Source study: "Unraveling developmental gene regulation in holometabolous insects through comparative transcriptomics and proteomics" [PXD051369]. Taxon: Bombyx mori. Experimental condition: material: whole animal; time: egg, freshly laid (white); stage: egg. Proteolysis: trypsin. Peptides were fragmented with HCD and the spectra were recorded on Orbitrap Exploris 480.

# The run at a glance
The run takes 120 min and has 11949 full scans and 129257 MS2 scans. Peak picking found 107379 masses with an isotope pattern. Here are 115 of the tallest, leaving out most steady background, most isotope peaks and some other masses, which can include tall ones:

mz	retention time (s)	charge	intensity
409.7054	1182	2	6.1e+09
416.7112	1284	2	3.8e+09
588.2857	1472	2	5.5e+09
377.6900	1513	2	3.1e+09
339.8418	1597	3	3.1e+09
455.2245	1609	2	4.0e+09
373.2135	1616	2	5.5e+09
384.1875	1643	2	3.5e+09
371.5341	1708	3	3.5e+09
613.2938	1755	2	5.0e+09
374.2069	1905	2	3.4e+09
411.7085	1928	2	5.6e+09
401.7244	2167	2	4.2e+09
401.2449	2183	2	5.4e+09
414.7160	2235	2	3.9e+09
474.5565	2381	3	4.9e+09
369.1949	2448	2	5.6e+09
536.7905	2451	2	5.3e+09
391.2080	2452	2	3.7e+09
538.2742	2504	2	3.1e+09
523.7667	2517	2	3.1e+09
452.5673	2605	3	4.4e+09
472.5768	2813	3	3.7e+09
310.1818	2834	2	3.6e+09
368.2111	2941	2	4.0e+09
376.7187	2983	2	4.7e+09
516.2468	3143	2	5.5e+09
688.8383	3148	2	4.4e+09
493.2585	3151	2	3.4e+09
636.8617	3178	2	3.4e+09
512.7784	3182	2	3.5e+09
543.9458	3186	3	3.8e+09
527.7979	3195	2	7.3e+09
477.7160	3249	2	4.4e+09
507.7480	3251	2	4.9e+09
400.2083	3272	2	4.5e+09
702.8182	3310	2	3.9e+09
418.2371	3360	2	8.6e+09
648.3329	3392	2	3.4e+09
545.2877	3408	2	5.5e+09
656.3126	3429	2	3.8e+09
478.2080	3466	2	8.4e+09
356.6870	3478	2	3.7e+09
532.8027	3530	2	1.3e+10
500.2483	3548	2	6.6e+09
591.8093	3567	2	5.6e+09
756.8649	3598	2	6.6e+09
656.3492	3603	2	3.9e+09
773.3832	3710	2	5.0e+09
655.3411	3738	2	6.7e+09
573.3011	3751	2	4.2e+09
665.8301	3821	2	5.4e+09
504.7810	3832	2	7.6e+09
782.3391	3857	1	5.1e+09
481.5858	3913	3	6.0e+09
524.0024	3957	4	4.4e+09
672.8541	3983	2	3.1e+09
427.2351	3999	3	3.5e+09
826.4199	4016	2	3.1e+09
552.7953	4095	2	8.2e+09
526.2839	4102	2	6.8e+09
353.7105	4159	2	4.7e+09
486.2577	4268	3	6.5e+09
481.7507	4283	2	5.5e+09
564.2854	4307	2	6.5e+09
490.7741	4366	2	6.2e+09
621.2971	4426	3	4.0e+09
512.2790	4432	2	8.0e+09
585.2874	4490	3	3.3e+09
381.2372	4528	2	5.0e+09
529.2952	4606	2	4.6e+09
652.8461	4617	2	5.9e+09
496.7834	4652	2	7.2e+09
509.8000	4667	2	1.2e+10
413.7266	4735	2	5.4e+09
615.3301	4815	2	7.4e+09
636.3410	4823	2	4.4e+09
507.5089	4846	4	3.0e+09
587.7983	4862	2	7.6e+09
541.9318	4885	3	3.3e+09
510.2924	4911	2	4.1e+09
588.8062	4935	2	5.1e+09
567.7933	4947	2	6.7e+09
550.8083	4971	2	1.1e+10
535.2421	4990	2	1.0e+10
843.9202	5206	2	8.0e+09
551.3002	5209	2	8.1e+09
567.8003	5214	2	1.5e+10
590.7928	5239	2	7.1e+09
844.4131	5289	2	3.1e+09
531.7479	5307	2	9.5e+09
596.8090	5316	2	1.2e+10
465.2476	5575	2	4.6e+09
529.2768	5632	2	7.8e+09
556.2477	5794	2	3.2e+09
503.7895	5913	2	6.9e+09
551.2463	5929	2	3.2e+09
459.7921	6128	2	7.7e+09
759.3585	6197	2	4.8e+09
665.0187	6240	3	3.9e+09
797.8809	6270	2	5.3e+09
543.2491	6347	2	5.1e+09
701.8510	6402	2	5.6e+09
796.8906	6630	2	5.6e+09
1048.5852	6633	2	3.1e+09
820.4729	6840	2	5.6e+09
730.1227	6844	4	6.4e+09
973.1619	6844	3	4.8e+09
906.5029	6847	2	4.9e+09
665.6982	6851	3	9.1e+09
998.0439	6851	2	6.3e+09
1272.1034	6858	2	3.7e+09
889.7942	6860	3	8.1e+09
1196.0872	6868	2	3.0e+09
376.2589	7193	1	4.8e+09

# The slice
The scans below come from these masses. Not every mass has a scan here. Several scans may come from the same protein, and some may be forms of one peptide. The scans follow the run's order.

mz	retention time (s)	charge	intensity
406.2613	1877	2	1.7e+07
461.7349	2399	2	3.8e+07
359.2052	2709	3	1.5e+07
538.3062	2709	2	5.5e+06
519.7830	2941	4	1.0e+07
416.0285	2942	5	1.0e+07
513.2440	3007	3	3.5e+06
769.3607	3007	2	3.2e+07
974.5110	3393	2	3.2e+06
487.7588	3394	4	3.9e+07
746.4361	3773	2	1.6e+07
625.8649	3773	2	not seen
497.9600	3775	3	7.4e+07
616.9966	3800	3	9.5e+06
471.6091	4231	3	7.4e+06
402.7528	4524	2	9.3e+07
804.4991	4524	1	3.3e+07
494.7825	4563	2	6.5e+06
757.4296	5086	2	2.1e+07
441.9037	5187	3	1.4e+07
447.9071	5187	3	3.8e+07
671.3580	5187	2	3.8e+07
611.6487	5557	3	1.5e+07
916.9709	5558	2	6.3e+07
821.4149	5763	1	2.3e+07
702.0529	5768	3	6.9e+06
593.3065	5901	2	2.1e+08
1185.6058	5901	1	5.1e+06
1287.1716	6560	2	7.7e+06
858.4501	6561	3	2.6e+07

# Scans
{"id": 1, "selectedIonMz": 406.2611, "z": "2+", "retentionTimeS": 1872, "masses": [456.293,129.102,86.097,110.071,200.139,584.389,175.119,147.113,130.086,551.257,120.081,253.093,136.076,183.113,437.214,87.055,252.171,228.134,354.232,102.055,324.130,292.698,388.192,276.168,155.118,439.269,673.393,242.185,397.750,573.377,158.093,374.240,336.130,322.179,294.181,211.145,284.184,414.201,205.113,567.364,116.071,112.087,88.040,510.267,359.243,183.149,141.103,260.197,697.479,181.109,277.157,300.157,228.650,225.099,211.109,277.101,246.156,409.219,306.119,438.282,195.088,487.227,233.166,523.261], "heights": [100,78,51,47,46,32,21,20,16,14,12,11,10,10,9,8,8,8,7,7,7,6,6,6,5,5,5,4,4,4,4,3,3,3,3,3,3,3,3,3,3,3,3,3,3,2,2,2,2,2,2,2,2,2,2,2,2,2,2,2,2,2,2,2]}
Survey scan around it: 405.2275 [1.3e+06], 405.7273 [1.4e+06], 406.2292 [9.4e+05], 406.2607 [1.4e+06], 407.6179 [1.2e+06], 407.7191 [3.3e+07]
Peak annotations: y1 = 175.119, y2 = 246.156, y3 = 359.243, y4 = 456.293, y4++ = 228.650, y5 = 584.389, y5++ = 292.698, y6 = 697.479, b2 = 228.134, y1-NH3 = 158.093, y4-H2O = 438.282, y4-NH3 = 439.269, y5-NH3 = 567.364, y5-NH3++ = 284.184, b2-NH3 = 211.109, a1 = 87.055, a2 = 200.139, p-NH3++ = 397.750, PL-CO internal = 183.149, PL internal = 211.145, LK internal = 242.185, immonium L/I = 86.097, immonium R-NH3 = 112.087
Suggested sequence: NLKPLAR
Confidence: 99%
Source protein: Putative acetyl transferase (Bmat1, C6L8Q2)
Probably mixed in: HDAINIK, charge 2, m/z 405.73; its peaks: y1 = 147.113, b2 = 253.093, y2 = 260.197, b3 = 324.130, y3 = 374.240, b4 = 437.214, b5 = 551.257, y6 = 673.393

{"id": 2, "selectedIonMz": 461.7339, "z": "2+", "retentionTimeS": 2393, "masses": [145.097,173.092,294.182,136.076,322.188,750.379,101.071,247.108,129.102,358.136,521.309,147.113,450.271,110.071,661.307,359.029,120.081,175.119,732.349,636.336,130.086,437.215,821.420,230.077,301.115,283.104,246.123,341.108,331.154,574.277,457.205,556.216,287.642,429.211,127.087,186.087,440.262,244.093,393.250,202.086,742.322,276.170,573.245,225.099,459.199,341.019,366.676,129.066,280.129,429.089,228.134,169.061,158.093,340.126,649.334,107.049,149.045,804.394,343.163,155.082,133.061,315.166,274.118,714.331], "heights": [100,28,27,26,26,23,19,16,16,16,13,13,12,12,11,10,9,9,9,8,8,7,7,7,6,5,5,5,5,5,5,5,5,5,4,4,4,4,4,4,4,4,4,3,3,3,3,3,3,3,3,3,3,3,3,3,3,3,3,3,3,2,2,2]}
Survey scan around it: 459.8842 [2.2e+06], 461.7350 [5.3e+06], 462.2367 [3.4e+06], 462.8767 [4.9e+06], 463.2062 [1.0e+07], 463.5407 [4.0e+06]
Peak annotations: y1 = 147.113, y2 = 294.182, y3 = 393.250, y4 = 450.271, y5 = 521.309, y6 = 636.336, y7 = 750.379, y8 = 821.420, b2 = 173.092, y1-H2O = 129.102, y1-NH3 = 130.086, y2-H2O = 276.170, y8-NH3 = 804.394, b2-H2O = 155.082, a2 = 145.097, AG-CO internal = 101.071, AG internal = 129.066, AN-CO internal = 158.093, AN internal = 186.087, AGV internal = 228.134, ND internal = 230.077, DAG internal = 244.093, AND internal = 301.115, DAGV internal = 343.163, NDAG internal = 358.136, immonium F = 120.081
Suggested sequence: TANDAGVFK
Confidence: 99%
Source protein: Putative acetyl transferase (Bmat1, C6L8Q2)

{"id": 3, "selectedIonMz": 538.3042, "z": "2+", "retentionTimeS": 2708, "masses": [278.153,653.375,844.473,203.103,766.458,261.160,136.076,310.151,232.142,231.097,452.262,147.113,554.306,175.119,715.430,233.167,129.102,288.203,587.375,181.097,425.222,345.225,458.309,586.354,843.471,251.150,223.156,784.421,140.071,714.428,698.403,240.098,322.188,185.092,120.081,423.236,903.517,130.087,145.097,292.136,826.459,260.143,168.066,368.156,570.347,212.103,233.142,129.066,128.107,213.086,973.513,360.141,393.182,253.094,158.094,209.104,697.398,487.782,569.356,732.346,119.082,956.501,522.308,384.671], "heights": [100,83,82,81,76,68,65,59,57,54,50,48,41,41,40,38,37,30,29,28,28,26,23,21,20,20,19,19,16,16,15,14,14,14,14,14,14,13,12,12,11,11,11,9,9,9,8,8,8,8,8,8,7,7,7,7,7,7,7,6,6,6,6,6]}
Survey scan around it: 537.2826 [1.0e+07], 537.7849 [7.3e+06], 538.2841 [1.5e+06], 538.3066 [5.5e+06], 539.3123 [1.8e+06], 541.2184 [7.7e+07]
Peak annotations: y1 = 175.119, y2 = 288.203, y4 = 554.306, y5 = 653.375, y6 = 766.458, y7 = 903.517, y7++ = 452.262, y8++ = 487.782, b3 = 310.151, b4 = 423.236, b5 = 522.308, y1-NH3 = 158.094, a2 = 145.097, AHL internal = 322.188
Suggested sequence: TAHLVHELR
Confidence: 99%
Source protein: Putative acetyl transferase (Bmat1, C6L8Q2)

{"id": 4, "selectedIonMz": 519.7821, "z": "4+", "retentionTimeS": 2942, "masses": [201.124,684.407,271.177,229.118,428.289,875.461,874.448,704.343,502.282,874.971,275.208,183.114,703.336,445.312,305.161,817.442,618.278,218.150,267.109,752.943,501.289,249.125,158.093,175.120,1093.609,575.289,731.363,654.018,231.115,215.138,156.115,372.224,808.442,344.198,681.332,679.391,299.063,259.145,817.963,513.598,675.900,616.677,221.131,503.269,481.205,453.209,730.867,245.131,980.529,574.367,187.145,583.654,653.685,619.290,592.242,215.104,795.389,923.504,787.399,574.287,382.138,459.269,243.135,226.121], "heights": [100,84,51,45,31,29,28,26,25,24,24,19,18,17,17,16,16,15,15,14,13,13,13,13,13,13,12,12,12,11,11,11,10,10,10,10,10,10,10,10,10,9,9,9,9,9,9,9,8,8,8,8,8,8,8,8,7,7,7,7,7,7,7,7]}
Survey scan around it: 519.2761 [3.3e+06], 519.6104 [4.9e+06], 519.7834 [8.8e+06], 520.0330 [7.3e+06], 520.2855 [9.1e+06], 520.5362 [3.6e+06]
Peak annotations: y2 = 275.208, y4 = 445.312, y5 = 574.367, y10+++ = 372.224, y12++ = 684.407, y13++ = 752.943, y13+++ = 502.282, y14++ = 817.442, y15++ = 874.971, y15+++ = 583.654, y16+++ = 616.677, b2 = 229.118, y4-NH3 = 428.289, y12-NH3++ = 675.900, y14-H2O++ = 808.442, y17-NH3++ = 980.529, a2 = 201.124, TL-CO internal = 187.145, VD internal = 215.104, TL internal = 215.138, PQ internal = 226.121, LE internal = 243.135, EH internal = 267.109, DEH internal = 382.138, VDEH internal = 481.205
Suggested sequence: VEVDEHPRPQTTLEGLKK
Confidence: 99%
Source protein: Putative acetyl transferase (Bmat1, C6L8Q2)

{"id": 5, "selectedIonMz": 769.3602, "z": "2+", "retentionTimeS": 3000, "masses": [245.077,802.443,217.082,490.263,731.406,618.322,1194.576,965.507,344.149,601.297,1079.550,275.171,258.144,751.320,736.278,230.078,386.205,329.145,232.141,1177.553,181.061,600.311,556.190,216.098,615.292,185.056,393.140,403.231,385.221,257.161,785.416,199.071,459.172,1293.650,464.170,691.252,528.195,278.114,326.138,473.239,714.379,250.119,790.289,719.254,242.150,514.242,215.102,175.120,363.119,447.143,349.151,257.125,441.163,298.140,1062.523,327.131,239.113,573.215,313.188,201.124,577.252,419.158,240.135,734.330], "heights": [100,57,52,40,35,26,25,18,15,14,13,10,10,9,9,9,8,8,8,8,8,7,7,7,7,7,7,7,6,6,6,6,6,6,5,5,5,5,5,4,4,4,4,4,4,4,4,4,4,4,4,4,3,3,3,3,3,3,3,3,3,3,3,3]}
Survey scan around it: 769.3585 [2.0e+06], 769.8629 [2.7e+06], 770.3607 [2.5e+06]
Peak annotations: y2 = 275.171, y3 = 403.231, y4 = 490.263, y5 = 618.322, y6 = 731.406, y7 = 802.443, y8 = 965.507, y9 = 1079.550, y10 = 1194.576, y11 = 1293.650, b2 = 245.077, b3 = 344.149, b4 = 459.172, b5 = 573.215, b6 = 736.278, y2-H2O = 257.161, y2-NH3 = 258.144, y3-H2O = 385.221, y3-NH3 = 386.205, y4-NH3 = 473.239, y5-H2O = 600.311, y5-NH3 = 601.297, y6-NH3 = 714.379, y7-NH3 = 785.416, y9-NH3 = 1062.523, y10-NH3 = 1177.553, b3-H2O = 326.138, b4-H2O = 441.163, b5-NH3 = 556.190, b6-NH3 = 719.254, b7-NH3 = 790.289, a2 = 217.082, VD internal = 215.102, QS internal = 216.098, DN internal = 230.078, LQ internal = 242.150, NY-CO internal = 250.119, QQ internal = 257.125, NY internal = 278.114, ALQ internal = 313.188, VDN internal = 329.145, NYA internal = 349.151, DNY internal = 393.140
Suggested sequence: DEVDNYALQSQQK
Confidence: 99%
Source protein: Putative acetyl transferase (Bmat1, C6L8Q2)

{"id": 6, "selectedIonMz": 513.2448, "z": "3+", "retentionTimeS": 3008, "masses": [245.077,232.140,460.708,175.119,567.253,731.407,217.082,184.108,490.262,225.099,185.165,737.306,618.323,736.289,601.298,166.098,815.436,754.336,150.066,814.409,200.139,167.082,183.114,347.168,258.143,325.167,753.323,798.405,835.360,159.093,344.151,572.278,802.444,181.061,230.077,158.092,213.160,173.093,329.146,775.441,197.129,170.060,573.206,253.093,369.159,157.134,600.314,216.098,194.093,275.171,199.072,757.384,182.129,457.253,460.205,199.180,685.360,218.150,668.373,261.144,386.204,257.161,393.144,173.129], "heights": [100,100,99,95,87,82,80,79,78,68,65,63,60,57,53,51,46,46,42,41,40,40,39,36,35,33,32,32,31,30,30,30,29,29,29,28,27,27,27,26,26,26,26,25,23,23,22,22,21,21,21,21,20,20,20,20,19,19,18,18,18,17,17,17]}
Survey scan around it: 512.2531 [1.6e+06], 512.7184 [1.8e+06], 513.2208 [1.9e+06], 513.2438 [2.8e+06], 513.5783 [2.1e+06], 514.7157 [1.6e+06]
Same neutral mass as scan 5, in a different charge state and at about the same time. Shared peaks include scan 5's b2, b3, b6, y2, y4, y5, y6 and y7.
Peak annotations: y2 = 275.171, y4 = 490.262, y5 = 618.323, y6 = 731.407, y7 = 802.444, b2 = 245.077, b3 = 344.151, b6 = 736.289, y2-H2O = 257.161, y2-NH3 = 258.143, y3-NH3 = 386.204, y5-H2O = 600.314, y5-NH3 = 601.298, a2 = 217.082, VDN internal = 329.146, DNY internal = 393.144
Suggested sequence: DEVDNYALQSQQK
Confidence: 99%
Source protein: Putative acetyl transferase (Bmat1, C6L8Q2)

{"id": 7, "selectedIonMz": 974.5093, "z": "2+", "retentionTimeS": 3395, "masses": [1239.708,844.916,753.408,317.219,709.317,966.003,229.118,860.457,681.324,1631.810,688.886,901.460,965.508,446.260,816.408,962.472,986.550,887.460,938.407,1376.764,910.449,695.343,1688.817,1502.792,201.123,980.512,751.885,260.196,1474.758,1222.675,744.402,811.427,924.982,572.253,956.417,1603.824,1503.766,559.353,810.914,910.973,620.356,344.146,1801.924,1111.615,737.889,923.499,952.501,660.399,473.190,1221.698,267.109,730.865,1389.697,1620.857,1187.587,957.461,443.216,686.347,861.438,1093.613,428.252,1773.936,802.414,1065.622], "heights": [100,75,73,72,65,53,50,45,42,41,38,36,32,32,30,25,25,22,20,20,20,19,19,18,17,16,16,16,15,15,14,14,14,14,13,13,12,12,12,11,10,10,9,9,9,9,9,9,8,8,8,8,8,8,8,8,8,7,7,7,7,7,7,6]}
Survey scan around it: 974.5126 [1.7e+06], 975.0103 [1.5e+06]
Relative to scan 4, the neutral mass is about 128.10 Da lighter. Recurring here: scan 4's b2. Moved by the same mass, divided by the ion's charge: scan 4's y4 to 317.219 (y3 here), y5 to 446.260 (y4 here), y12++ to 620.356 (y11++ here), y13++ to 688.886 (y12++ here), y14++ to 753.408 (y13++ here).
Peak annotations: y2 = 260.196, y3 = 317.219, y4 = 446.260, y5 = 559.353, y6 = 660.399, y9 = 986.550, y11 = 1239.708, y11++ = 620.356, y12 = 1376.764, y12++ = 688.886, y13++ = 753.408, y14 = 1620.857, y14++ = 810.914, y15++ = 860.457, y16++ = 924.982, b2 = 229.118, b4 = 443.216, b5 = 572.253, b6 = 709.317, b8 = 962.472, b10 = 1187.587, b12 = 1389.697, b12++ = 695.343, b13++ = 751.885, b14 = 1631.810, b14++ = 816.408, b15 = 1688.817, b15++ = 844.916, b16 = 1801.924, b16++ = 901.460, y4-H2O = 428.252, y7-NH3 = 744.402, y11-H2O = 1221.698, y11-NH3 = 1222.675, y14-NH3 = 1603.824, y14-NH3++ = 802.414, b12-H2O++ = 686.347, a2 = 201.123, a6 = 681.324, p-H2O++ = 965.508, p-NH3++ = 966.003, EH internal = 267.109, EVD internal = 344.146, EVDE internal = 473.190
Suggested sequence: VEVDEHPRPQTTLEGLK
Confidence: 99%
Source protein: Putative acetyl transferase (Bmat1, C6L8Q2)

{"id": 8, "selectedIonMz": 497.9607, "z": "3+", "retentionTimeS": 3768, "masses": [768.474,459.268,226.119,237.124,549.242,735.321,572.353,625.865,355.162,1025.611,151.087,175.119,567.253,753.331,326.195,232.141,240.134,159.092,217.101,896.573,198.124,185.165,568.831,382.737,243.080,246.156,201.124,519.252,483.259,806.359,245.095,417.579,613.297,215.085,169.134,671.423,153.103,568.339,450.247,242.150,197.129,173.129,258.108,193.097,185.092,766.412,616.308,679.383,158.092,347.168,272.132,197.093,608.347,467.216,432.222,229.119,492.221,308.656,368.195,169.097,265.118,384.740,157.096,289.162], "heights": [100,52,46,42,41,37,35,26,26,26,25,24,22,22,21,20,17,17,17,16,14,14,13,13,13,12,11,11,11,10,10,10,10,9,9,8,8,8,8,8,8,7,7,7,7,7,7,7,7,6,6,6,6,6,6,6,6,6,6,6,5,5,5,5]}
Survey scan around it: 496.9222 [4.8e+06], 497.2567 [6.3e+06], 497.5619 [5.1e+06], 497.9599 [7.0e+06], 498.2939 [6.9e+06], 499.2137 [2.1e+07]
Peak annotations: y1 = 175.119, y2 = 289.162, y4 = 459.268, y5 = 572.353, y6 = 671.423, y7 = 768.474, y7++ = 384.740, y8 = 896.573, y9 = 1025.611, y11++ = 625.865, y11+++ = 417.579, b3 = 242.150, y1-NH3 = 158.092, y2-NH3 = 272.132, y10-H2O++ = 568.339, y10-NH3++ = 568.831, PQE internal = 355.162, PQEK internal = 483.259, PQEKPV internal = 679.383
Suggested sequence: AGIPQEKPVLGINR
Confidence: 99%
Source protein: Putative acetyl transferase (Bmat1, C6L8Q2)

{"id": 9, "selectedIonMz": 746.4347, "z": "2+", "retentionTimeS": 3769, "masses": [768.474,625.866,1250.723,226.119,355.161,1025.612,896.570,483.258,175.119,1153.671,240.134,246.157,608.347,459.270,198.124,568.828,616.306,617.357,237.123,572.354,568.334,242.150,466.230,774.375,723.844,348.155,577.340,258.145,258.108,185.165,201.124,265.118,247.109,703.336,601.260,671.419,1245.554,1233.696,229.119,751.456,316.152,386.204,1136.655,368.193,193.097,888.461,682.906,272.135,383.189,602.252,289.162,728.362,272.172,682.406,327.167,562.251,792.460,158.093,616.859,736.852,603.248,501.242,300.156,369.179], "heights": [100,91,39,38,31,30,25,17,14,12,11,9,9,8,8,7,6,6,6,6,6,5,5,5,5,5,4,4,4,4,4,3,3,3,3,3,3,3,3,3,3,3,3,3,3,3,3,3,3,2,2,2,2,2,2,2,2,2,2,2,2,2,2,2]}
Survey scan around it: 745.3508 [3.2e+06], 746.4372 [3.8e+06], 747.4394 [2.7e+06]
The same neutral mass as scan 8, at another charge and at about the same time. Shared peaks include that scan's y2, y4, y5, y6, y7, y8, y9 and y11++.
Peak annotations: y1 = 175.119, y2 = 289.162, y4 = 459.270, y5 = 572.354, y6 = 671.419, y7 = 768.474, y8 = 896.570, y9 = 1025.612, y10 = 1153.671, y10++ = 577.340, y11 = 1250.723, y11++ = 625.866, y12++ = 682.406, b3 = 242.150, y1-NH3 = 158.093, y2-NH3 = 272.135, y10-NH3 = 1136.655, y10-H2O++ = 568.334, y10-NH3++ = 568.828, y11-NH3 = 1233.696, y11-H2O++ = 616.859, y11-NH3++ = 617.357, PQ-CO internal = 198.124, PQ internal = 226.119, EK-H2O internal = 240.134, QE internal = 258.108, EK internal = 258.145, PQE internal = 355.161, QEK-H2O internal = 368.193, QEK internal = 386.204, PQEK internal = 483.258, y12++ 13C = 682.906
Suggested sequence: AGIPQEKPVLGINR
Confidence: 99%
Source protein: Putative acetyl transferase (Bmat1, C6L8Q2)

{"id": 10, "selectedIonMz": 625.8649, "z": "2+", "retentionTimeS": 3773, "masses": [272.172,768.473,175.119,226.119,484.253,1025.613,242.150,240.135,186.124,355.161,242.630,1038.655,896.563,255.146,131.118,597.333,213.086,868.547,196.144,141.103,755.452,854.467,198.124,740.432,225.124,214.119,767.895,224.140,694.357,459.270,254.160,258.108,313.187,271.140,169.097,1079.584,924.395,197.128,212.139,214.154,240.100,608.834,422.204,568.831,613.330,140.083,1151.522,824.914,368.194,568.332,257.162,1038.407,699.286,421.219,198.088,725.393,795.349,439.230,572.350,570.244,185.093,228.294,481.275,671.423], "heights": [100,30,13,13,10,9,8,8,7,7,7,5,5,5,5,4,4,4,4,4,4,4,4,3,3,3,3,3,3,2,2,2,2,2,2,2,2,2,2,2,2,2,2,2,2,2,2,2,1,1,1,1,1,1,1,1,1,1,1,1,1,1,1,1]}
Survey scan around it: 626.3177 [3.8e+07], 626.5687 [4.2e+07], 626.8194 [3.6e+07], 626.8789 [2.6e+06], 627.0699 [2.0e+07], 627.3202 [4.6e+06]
Compared with scan 9, the neutral mass is about 241.14 Da lighter. The peaks in common include scan 9's y1, y4, y5, y6, y7, y8 and y9.
Peak annotations: y1 = 175.119, y4 = 459.270, y5 = 572.350, y6 = 671.423, y7 = 768.473, y8 = 896.563, y9 = 1025.613, b2 = 226.119, b3 = 355.161, y10-H2O++ = 568.332, y10-NH3++ = 568.831, a2 = 198.124
Suggested sequence: PQEKPVLGINR
Confidence: 99%
Source protein: Putative acetyl transferase (Bmat1, C6L8Q2)

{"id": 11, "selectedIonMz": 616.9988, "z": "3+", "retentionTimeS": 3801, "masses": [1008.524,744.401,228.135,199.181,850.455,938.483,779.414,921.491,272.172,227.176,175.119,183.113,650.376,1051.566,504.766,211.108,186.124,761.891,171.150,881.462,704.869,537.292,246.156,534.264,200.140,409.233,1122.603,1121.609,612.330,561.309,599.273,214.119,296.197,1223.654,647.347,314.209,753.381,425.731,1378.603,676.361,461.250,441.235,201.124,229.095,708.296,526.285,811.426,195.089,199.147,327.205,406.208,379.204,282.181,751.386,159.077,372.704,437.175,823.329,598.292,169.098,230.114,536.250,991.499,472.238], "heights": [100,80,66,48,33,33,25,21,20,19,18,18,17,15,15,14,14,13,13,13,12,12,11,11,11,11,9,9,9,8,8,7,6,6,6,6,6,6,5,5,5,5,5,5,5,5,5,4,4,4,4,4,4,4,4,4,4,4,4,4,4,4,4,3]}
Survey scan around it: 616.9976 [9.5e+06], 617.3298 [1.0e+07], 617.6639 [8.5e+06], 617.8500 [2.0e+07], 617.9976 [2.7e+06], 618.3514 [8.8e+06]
Peak annotations: y1 = 175.119, y4 = 406.208, y6 = 534.264, y7 = 647.347, y8 = 744.401, y8++ = 372.704, y9 = 881.462, y9++ = 441.235, y10 = 938.483, y11 = 1051.566, y11++ = 526.285, y12 = 1122.603, y13 = 1223.654, y13++ = 612.330, y15++ = 676.361, y16++ = 704.869, y17++ = 761.891, y18++ = 811.426, b2 = 228.135, b3 = 327.205, y17-NH3++ = 753.381, b2-NH3 = 211.108, a2 = 200.140, AS internal = 159.077, NV-CO internal = 186.124, GH internal = 195.089, NV internal = 214.119, NGG internal = 229.095, GAT internal = 230.114
Suggested sequence: LNVNGGATALGHPLGASGSR
Confidence: 90%
Source protein: Putative acetyl transferase (Bmat1, C6L8Q2)
Probably mixed in: VVAAKPVVEMDGDEMTR, charge 3, m/z 616.31; its peaks: y4 = 536.250, y6 = 708.296, y7 = 823.329, y12 = 1378.603

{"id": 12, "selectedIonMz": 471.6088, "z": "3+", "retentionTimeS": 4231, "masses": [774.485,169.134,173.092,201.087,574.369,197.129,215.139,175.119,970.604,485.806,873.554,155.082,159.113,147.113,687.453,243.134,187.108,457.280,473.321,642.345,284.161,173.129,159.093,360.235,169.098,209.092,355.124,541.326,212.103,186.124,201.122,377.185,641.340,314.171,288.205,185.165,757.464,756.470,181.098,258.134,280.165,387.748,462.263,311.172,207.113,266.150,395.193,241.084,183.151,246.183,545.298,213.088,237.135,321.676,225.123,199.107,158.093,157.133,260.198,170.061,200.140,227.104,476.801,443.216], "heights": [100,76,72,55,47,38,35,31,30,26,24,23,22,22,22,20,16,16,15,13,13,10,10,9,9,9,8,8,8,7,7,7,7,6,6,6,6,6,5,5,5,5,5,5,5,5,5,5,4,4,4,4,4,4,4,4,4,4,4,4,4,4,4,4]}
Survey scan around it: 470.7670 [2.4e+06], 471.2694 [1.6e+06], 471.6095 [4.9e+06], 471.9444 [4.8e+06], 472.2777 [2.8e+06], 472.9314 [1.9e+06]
Peak annotations: y1 = 175.119, y2 = 360.235, y3 = 473.321, y4 = 574.369, y5 = 687.453, y6 = 774.485, y6++ = 387.748, y7 = 873.554, y8 = 970.604, y8++ = 485.806, b2 = 201.087, b3 = 314.171, b4 = 443.216, y1-NH3 = 158.093, y6-H2O = 756.470, y6-NH3 = 757.464, y8-H2O++ = 476.801, y9-H2O++ = 541.326, a2 = 173.092, VS-CO internal = 159.113, VS-H2O internal = 169.098, PV-CO internal = 169.134, SL-CO internal = 173.129, VS internal = 187.108, PV internal = 197.129, EP-CO internal = 199.107, SL internal = 201.122, EP-H2O internal = 209.092, LT internal = 215.139, EI-H2O internal = 225.123, EP internal = 227.104, EI internal = 243.134, PVS-H2O internal = 266.150, PVS internal = 284.161
Suggested sequence: AEIEPVSLTIK(+57.02)R
Confidence: 90%
Source protein: Putative acetyl transferase (Bmat1, C6L8Q2)

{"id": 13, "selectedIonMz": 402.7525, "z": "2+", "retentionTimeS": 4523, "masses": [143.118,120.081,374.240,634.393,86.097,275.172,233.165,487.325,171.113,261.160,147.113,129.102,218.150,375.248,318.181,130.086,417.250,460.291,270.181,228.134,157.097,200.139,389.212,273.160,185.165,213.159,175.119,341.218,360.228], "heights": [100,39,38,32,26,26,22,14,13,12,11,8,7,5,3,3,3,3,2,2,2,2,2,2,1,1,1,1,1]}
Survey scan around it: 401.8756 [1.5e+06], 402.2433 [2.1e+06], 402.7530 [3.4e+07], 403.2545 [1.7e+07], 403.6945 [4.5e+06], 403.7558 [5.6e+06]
Peak annotations: y1 = 147.113, y2 = 218.150, y3 = 275.172, y4 = 374.240, y5 = 487.325, y6 = 634.393, b2 = 171.113, b3 = 318.181, y1-H2O = 129.102, y1-NH3 = 130.086, y2-H2O = 200.139, a2 = 143.118, VG internal = 157.097, IV-CO internal = 185.165, IV internal = 213.159, VGA internal = 228.134, IF-CO internal = 233.165, IF internal = 261.160, IVG internal = 270.181, IVGA internal = 341.218, FIV internal = 360.228, FIVG internal = 417.250, immonium L/I = 86.097, immonium F = 120.081
Suggested sequence: GIFIVGAK
Confidence: 99%
Source protein: Putative acetyl transferase (Bmat1, C6L8Q2)

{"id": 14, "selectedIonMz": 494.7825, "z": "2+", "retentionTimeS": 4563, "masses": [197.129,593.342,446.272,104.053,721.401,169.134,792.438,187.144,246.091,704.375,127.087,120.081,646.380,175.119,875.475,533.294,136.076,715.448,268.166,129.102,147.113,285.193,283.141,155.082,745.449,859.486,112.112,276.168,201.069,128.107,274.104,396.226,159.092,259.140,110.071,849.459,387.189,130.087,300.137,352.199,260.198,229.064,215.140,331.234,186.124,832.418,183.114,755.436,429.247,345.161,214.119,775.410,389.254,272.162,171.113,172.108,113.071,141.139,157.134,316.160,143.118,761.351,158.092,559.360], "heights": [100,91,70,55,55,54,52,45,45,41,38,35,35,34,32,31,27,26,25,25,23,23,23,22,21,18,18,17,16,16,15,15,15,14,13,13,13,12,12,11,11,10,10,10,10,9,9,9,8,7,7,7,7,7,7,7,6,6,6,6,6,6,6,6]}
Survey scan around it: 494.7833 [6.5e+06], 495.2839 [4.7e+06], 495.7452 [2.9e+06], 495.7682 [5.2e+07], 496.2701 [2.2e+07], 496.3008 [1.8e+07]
Peak annotations: y1 = 175.119, y2 = 276.168, y3 = 389.254, y4 = 446.272, y5 = 593.342, y6 = 721.401, y7 = 792.438, y8 = 849.459, b2 = 197.129, b3 = 268.166, b4 = 396.226, y1-NH3 = 158.092, y2-NH3 = 259.140, y4-NH3 = 429.247, y6-NH3 = 704.375, y6-H2O++ = 352.199, y7-NH3 = 775.410, a1 = 112.112, a2 = 169.134, GI-CO internal = 143.118, GI internal = 171.113, IT-CO internal = 187.144, IT internal = 215.140, GIT internal = 272.162, immonium F = 120.081
Suggested sequence: (+26.02)-LGAQFGITR
Confidence: 90%
Source protein: Putative acetyl transferase (Bmat1, C6L8Q2)

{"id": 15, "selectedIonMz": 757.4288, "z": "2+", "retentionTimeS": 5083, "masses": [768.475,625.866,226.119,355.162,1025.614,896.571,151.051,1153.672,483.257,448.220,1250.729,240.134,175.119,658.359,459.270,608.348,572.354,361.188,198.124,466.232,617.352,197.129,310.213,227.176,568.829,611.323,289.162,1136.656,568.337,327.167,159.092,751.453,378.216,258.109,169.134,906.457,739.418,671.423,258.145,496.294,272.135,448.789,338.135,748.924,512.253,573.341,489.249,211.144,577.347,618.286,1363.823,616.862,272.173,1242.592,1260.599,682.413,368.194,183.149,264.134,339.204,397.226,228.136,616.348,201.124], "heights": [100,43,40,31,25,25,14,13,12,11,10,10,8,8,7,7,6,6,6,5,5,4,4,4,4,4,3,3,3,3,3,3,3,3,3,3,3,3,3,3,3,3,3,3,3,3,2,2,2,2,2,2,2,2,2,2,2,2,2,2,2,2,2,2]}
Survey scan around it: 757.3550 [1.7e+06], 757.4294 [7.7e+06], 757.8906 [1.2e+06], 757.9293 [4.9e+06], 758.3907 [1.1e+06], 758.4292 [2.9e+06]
Peak annotations: none
Suggested sequence: unassigned

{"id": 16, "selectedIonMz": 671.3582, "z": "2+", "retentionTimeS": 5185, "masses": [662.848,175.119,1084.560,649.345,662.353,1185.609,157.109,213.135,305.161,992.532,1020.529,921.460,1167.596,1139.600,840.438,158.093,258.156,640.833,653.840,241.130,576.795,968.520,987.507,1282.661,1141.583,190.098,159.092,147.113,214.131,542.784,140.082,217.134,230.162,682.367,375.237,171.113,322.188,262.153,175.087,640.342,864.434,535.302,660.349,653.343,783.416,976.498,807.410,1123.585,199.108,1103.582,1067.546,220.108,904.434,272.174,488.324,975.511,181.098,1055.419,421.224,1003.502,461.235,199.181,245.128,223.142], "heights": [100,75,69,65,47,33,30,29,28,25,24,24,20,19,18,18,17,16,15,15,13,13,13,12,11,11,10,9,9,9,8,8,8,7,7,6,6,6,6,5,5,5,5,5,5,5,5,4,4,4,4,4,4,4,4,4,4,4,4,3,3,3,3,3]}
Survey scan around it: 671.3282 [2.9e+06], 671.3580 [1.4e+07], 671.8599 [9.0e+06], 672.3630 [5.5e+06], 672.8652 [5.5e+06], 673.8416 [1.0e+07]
Peak annotations: y1 = 175.119, y2 = 322.188, y5 = 535.302, y6 = 682.367, y7 = 783.416, y8 = 840.438, y9 = 987.507, y10 = 1084.560, y10++ = 542.784, y11 = 1185.609, b2 = 258.156, b6 = 660.349, b7 = 807.410, b8 = 864.434, b9 = 921.460, b9++ = 461.235, b10 = 1020.529, b11 = 1167.596, y1-H2O = 157.109, y1-NH3 = 158.093, y2-NH3 = 305.161, b2-NH3 = 241.130, b9-NH3 = 904.434, b10-NH3 = 1003.502, a2 = 230.162, a10 = 992.532, a11 = 1139.600, p-H2O++ = 662.353, p-NH3++ = 662.848, TP-CO internal = 171.113, TP-H2O internal = 181.098, TP internal = 199.108, PF-CO internal = 217.134, PF internal = 245.128
Suggested sequence: RTPFGTFGGVFR
Confidence: 99%
Source protein: Putative acetyl transferase (Bmat1, C6L8Q2)

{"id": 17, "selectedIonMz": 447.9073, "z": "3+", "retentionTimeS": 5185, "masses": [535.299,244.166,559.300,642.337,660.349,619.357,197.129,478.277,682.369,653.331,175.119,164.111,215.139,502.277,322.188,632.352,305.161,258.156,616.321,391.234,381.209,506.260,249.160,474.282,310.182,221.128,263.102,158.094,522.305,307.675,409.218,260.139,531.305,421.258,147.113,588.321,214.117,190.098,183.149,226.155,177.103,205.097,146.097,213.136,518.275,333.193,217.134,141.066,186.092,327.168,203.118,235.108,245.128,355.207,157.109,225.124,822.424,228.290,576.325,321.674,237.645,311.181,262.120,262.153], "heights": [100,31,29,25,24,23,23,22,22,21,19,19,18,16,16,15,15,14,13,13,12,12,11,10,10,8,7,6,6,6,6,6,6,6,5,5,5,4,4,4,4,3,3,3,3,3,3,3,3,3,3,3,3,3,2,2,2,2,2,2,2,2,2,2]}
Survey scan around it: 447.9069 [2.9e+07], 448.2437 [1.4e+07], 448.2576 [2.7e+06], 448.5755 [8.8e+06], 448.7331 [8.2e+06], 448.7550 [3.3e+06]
Same neutral mass as scan 16, at another charge and at about the same time. The peaks in common include scan 16's b2, b6, y1, y2, y5 and y6.
Peak annotations: y1 = 175.119, y2 = 322.188, y3 = 421.258, y4 = 478.277, y5 = 535.299, y6 = 682.369, b2 = 258.156, b3 = 355.207, b4 = 502.277, b5 = 559.300, b6 = 660.349, y1-H2O = 157.109, y1-NH3 = 158.094, y2-NH3 = 305.161, y5-NH3 = 518.275, y8-H2O = 822.424, b6-H2O = 642.337, b6-H2O++ = 321.674, a4 = 474.282, a5 = 531.305, a6 = 632.352, FG-CO internal = 177.103, FG internal = 205.097, GGV internal = 214.117, PF-CO internal = 217.134, PF internal = 245.128, FGG internal = 262.120
Suggested sequence: RTPFGTFGGVFR
Confidence: 99%
Source protein: Putative acetyl transferase (Bmat1, C6L8Q2)

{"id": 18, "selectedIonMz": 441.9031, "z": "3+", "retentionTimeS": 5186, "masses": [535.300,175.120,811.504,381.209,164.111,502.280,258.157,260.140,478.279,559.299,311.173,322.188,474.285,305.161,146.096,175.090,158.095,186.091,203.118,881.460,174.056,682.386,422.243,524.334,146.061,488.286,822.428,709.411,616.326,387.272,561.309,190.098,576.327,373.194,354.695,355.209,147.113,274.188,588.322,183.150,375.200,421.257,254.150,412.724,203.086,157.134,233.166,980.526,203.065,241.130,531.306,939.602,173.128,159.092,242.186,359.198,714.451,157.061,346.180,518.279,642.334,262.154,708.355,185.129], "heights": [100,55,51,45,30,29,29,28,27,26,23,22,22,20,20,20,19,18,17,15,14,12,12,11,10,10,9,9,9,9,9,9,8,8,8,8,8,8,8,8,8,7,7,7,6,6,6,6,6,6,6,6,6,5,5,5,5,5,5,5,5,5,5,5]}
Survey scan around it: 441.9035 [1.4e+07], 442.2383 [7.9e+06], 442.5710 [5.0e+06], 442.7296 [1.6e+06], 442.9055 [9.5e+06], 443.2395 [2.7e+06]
Relative to scan 17, this peptide measures about 18.01 Da lighter. The peaks in common include that scan's b3, b4, b5, y1, y2, y3, y4 and y5. Moved by the same mass: that scan's b6 to 642.334.
Peak annotations: y1 = 175.120, y2 = 322.188, y3 = 421.257, y4 = 478.279, y5 = 535.300, y8 = 822.428, b2 = 258.157, b3 = 355.209, b4 = 502.280, b5 = 559.299, b6 = 642.334, y1-NH3 = 158.095, y2-NH3 = 305.161, y5-NH3 = 518.279, b2-NH3 = 241.130, a4 = 474.285, a5 = 531.306
Suggested sequence: RTPFGT(-18.01)FGGVFR
Confidence: 90%
Source protein: Putative acetyl transferase (Bmat1, C6L8Q2)

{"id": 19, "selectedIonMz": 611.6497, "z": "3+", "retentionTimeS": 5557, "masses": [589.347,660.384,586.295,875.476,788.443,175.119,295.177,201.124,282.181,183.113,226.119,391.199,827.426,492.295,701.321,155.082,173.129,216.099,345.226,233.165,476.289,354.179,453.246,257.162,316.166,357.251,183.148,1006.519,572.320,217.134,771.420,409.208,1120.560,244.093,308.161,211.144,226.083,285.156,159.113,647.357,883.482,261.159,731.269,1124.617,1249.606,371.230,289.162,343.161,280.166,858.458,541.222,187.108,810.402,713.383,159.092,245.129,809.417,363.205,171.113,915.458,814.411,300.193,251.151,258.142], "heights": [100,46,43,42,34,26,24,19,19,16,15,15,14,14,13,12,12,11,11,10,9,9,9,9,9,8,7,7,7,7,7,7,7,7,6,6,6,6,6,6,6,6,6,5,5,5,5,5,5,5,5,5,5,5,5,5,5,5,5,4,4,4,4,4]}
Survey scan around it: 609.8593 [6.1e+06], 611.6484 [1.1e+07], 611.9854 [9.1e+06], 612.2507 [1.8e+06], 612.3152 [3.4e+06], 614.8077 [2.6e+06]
Peak annotations: y1 = 175.119, y3 = 345.226, y4 = 492.295, y5 = 589.347, y5++ = 295.177, y6 = 660.384, y7 = 788.443, y8 = 875.476, y9 = 1006.519, y10 = 1120.560, y11 = 1249.606, b2 = 201.124, b3 = 300.193, b4 = 371.230, b8 = 713.383, b9 = 827.426, y2-NH3 = 257.162, y5-NH3 = 572.320, y7-NH3 = 771.420, b2-H2O = 183.113, b3-H2O = 282.181, b9-H2O = 809.417, b9-NH3 = 810.402, a2 = 173.129, SV-CO internal = 159.113, VA internal = 171.113, SV internal = 187.108, SQ internal = 216.099, PF-CO internal = 217.134, EN-H2O internal = 226.083, EN internal = 244.093, PF internal = 245.129, VAGG internal = 285.156, APF internal = 316.166, VEN internal = 343.161
Suggested sequence: ISVAGGVENMSQAPFAVR
Confidence: 99%
Source protein: Putative acetyl transferase (Bmat1, C6L8Q2)

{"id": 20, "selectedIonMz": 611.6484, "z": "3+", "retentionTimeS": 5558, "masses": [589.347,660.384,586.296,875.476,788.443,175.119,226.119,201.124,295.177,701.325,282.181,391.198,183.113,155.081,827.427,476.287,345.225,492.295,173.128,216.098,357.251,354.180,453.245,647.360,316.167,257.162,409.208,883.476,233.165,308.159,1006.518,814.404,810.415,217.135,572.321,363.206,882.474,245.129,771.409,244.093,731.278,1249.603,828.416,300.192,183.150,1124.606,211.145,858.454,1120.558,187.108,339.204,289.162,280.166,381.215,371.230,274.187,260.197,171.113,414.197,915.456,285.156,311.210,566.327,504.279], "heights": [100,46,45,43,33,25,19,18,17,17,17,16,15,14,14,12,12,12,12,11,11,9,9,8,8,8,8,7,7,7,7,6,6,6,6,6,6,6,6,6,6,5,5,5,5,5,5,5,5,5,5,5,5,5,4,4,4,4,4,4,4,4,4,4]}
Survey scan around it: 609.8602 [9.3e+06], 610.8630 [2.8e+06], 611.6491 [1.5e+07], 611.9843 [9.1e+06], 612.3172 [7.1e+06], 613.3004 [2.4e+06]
The same precursor as scan 19 and at about the same time. Shared peaks include scan 19's y5, y5++, y6, y7, y8, y9, y10 and y11.
Peak annotations: y1 = 175.119, y2 = 274.187, y3 = 345.225, y4 = 492.295, y5 = 589.347, y5++ = 295.177, y6 = 660.384, y7 = 788.443, y8 = 875.476, y9 = 1006.518, y10 = 1120.558, y11 = 1249.603, b2 = 201.124, b3 = 300.192, b4 = 371.230, b9 = 827.427, y2-NH3 = 257.162, y5-NH3 = 572.321, y8-NH3 = 858.454, b2-H2O = 183.113, b3-H2O = 282.181, b7-H2O = 566.327, a2 = 173.128, VA internal = 171.113, SV internal = 187.108, SQ internal = 216.098, PF-CO internal = 217.135, EN internal = 244.093, PF internal = 245.129, VAGG internal = 285.156, APF internal = 316.167
Suggested sequence: ISVAGGVENMSQAPFAVR
Confidence: 99%
Source protein: Putative acetyl transferase (Bmat1, C6L8Q2)

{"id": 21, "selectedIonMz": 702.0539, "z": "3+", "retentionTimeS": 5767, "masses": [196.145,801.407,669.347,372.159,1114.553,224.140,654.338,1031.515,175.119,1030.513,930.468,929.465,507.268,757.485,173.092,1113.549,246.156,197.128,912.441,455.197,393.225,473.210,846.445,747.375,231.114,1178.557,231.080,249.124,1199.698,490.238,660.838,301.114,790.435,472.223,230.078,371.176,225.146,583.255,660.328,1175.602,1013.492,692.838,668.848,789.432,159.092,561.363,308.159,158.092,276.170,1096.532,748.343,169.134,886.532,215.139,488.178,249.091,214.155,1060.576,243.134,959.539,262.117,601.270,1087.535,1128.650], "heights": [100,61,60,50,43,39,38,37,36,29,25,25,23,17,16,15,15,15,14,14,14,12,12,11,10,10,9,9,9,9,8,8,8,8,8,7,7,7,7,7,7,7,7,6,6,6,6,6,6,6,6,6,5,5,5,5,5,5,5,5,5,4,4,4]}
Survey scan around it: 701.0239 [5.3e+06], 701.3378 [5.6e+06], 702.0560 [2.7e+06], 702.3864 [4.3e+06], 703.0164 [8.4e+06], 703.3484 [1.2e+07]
Peak annotations: y5 = 561.363, y7 = 757.485, y8 = 886.532, y10 = 1128.650, y11 = 1199.698, b2 = 173.092, b5-H2O = 455.197
Suggested sequence: TANDAGVFKAEIEPVSLTIK as its M+1 isotope
Confidence: 75%
Source protein: Putative acetyl transferase (Bmat1, C6L8Q2), if the peptide is right

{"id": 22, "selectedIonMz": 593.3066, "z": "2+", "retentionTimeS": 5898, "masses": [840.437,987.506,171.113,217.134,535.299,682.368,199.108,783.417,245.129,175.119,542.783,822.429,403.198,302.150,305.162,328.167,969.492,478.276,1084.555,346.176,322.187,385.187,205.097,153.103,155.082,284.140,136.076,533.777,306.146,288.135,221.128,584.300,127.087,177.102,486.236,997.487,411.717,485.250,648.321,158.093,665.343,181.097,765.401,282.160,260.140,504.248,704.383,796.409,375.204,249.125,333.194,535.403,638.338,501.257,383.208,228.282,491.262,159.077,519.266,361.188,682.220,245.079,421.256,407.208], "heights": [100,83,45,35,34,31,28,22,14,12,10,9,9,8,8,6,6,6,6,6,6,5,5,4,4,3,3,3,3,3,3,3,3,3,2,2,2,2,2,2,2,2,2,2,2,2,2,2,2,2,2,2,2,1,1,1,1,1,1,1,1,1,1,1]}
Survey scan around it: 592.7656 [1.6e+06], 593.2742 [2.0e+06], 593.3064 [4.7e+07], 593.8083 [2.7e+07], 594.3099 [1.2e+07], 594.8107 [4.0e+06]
Compared with scan 17, this peptide measures about 156.10 Da lighter. Shared peaks include that scan's y1, y2, y3, y4, y5 and y6. Moved by the same mass: scan 17's b3 to 199.108 (b2 here), b4 to 346.176 (b3 here), b5 to 403.198 (b4 here), b6 to 504.248 (b5 here).
Peak annotations: y1 = 175.119, y2 = 322.187, y3 = 421.256, y4 = 478.276, y5 = 535.299, y6 = 682.368, y7 = 783.417, y8 = 840.437, y9 = 987.506, y10 = 1084.555, y10++ = 542.783, b2 = 199.108, b3 = 346.176, b4 = 403.198, b5 = 504.248, y1-NH3 = 158.093, y2-NH3 = 305.162, y6-NH3 = 665.343, y7-H2O = 765.401, y7-H2O++ = 383.208, y8-H2O = 822.429, y8-H2O++ = 411.717, y9-H2O = 969.492, y9-H2O++ = 485.250, y10-H2O++ = 533.777, b2-H2O = 181.097, b3-H2O = 328.167, b4-H2O = 385.187, b5-H2O = 486.236, a2 = 171.113, a4 = 375.204, p-H2O++ = 584.300, GT internal = 159.077, FG-CO internal = 177.102, FG internal = 205.097, PF-CO internal = 217.134, TF-CO internal = 221.128, PF internal = 245.129, TF internal = 249.125, FGT-H2O internal = 288.135, PFG internal = 302.150, FGT internal = 306.146, FGGV internal = 361.188
Suggested sequence: TPFGTFGGVFR
Confidence: 99%
Source protein: Putative acetyl transferase (Bmat1, C6L8Q2)

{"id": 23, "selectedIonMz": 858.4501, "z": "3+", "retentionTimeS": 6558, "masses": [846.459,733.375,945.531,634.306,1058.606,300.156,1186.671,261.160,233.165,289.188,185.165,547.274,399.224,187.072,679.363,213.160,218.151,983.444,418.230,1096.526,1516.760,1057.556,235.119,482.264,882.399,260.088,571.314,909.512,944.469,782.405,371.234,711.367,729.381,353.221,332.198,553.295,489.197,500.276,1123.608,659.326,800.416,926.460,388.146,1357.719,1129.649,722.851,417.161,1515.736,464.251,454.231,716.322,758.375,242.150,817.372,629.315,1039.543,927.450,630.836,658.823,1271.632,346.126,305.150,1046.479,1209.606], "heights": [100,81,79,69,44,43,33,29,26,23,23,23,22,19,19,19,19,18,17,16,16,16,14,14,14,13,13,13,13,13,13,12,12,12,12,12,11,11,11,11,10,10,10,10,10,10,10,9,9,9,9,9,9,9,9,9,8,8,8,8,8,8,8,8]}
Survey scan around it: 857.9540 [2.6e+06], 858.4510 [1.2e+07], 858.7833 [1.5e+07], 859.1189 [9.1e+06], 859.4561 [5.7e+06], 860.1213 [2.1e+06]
Peak annotations: y2 = 218.151, y3 = 289.188, y4 = 418.230, y5 = 547.274, y6 = 634.306, y7 = 733.375, y8 = 846.459, y9 = 945.531, y10 = 1058.606, y11 = 1129.649, y12 = 1186.671, b2 = 187.072, b3 = 300.156, b4 = 399.224, b5 = 500.276, b6 = 571.314, b8 = 729.381, b9 = 800.416, b11 = 944.469, b12 = 1057.556, b18 = 1515.736, b5-H2O = 482.264, b6-H2O = 553.295, b8-H2O = 711.367, b9-H2O = 782.405, b11-H2O = 926.460, b12-H2O = 1039.543, LV-CO internal = 185.165, LV internal = 213.160, GAL internal = 242.150, SDG internal = 260.088, SEE internal = 346.126, SEEA internal = 417.161
Suggested sequence: EGLVTAGTASGISDGAGALVLVSEEAAK
Confidence: 98%
Source protein: Putative acetyl transferase (Bmat1, C6L8Q2)

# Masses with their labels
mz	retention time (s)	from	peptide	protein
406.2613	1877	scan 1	NLKPLAR	Bmat1
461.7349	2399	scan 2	TANDAGVFK	Bmat1
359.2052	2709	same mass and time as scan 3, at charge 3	TAHLVHELR	Bmat1
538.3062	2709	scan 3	TAHLVHELR	Bmat1
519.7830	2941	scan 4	VEVDEHPRPQTTLEGLKK	Bmat1
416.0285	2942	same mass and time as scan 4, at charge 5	VEVDEHPRPQTTLEGLKK	Bmat1
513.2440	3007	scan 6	DEVDNYALQSQQK	Bmat1
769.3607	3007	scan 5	DEVDNYALQSQQK	Bmat1
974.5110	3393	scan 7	VEVDEHPRPQTTLEGLK	Bmat1
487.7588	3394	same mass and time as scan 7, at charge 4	VEVDEHPRPQTTLEGLK	Bmat1
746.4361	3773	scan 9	AGIPQEKPVLGINR	Bmat1
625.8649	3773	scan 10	PQEKPVLGINR	Bmat1
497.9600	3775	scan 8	AGIPQEKPVLGINR	Bmat1
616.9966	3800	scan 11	LNVNGGATALGHPLGASGSR	Bmat1
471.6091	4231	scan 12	AEIEPVSLTIK(+57.02)R	Bmat1
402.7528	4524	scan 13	GIFIVGAK	Bmat1
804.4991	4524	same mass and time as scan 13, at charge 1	GIFIVGAK	Bmat1
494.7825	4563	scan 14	(+26.02)-LGAQFGITR	Bmat1
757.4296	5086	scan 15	unknown	-
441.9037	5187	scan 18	RTPFGT(-18.01)FGGVFR	Bmat1
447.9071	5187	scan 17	RTPFGTFGGVFR	Bmat1
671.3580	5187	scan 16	RTPFGTFGGVFR	Bmat1
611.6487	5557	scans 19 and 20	ISVAGGVENMSQAPFAVR	Bmat1
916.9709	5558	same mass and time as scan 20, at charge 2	ISVAGGVENMSQAPFAVR	Bmat1
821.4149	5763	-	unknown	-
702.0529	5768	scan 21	TANDAGVFKAEIEPVSLTIK as its M+1 isotope (uncertain)	Bmat1, if the peptide is right
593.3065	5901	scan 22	TPFGTFGGVFR	Bmat1
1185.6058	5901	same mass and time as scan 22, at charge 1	TPFGTFGGVFR	Bmat1
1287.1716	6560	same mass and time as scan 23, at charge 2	EGLVTAGTASGISDGAGALVLVSEEAAK	Bmat1
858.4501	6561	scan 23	EGLVTAGTASGISDGAGALVLVSEEAAK	Bmat1

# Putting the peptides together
- Scans 1, 2, 3, 4, 5, 6, 7, 8, 9, 10, 11, 12, 13, 14, 16, 17, 18, 19, 20, 22 and 23: 16 peptides of Putative acetyl transferase (Bmat1, C6L8Q2). These scans cover residues 7-26, 79-92, 115-132, 170-191, 194-214, 219-236, 244-278, 341-360 and 362-370 of its 396 residues. Scan 21 may belong here too.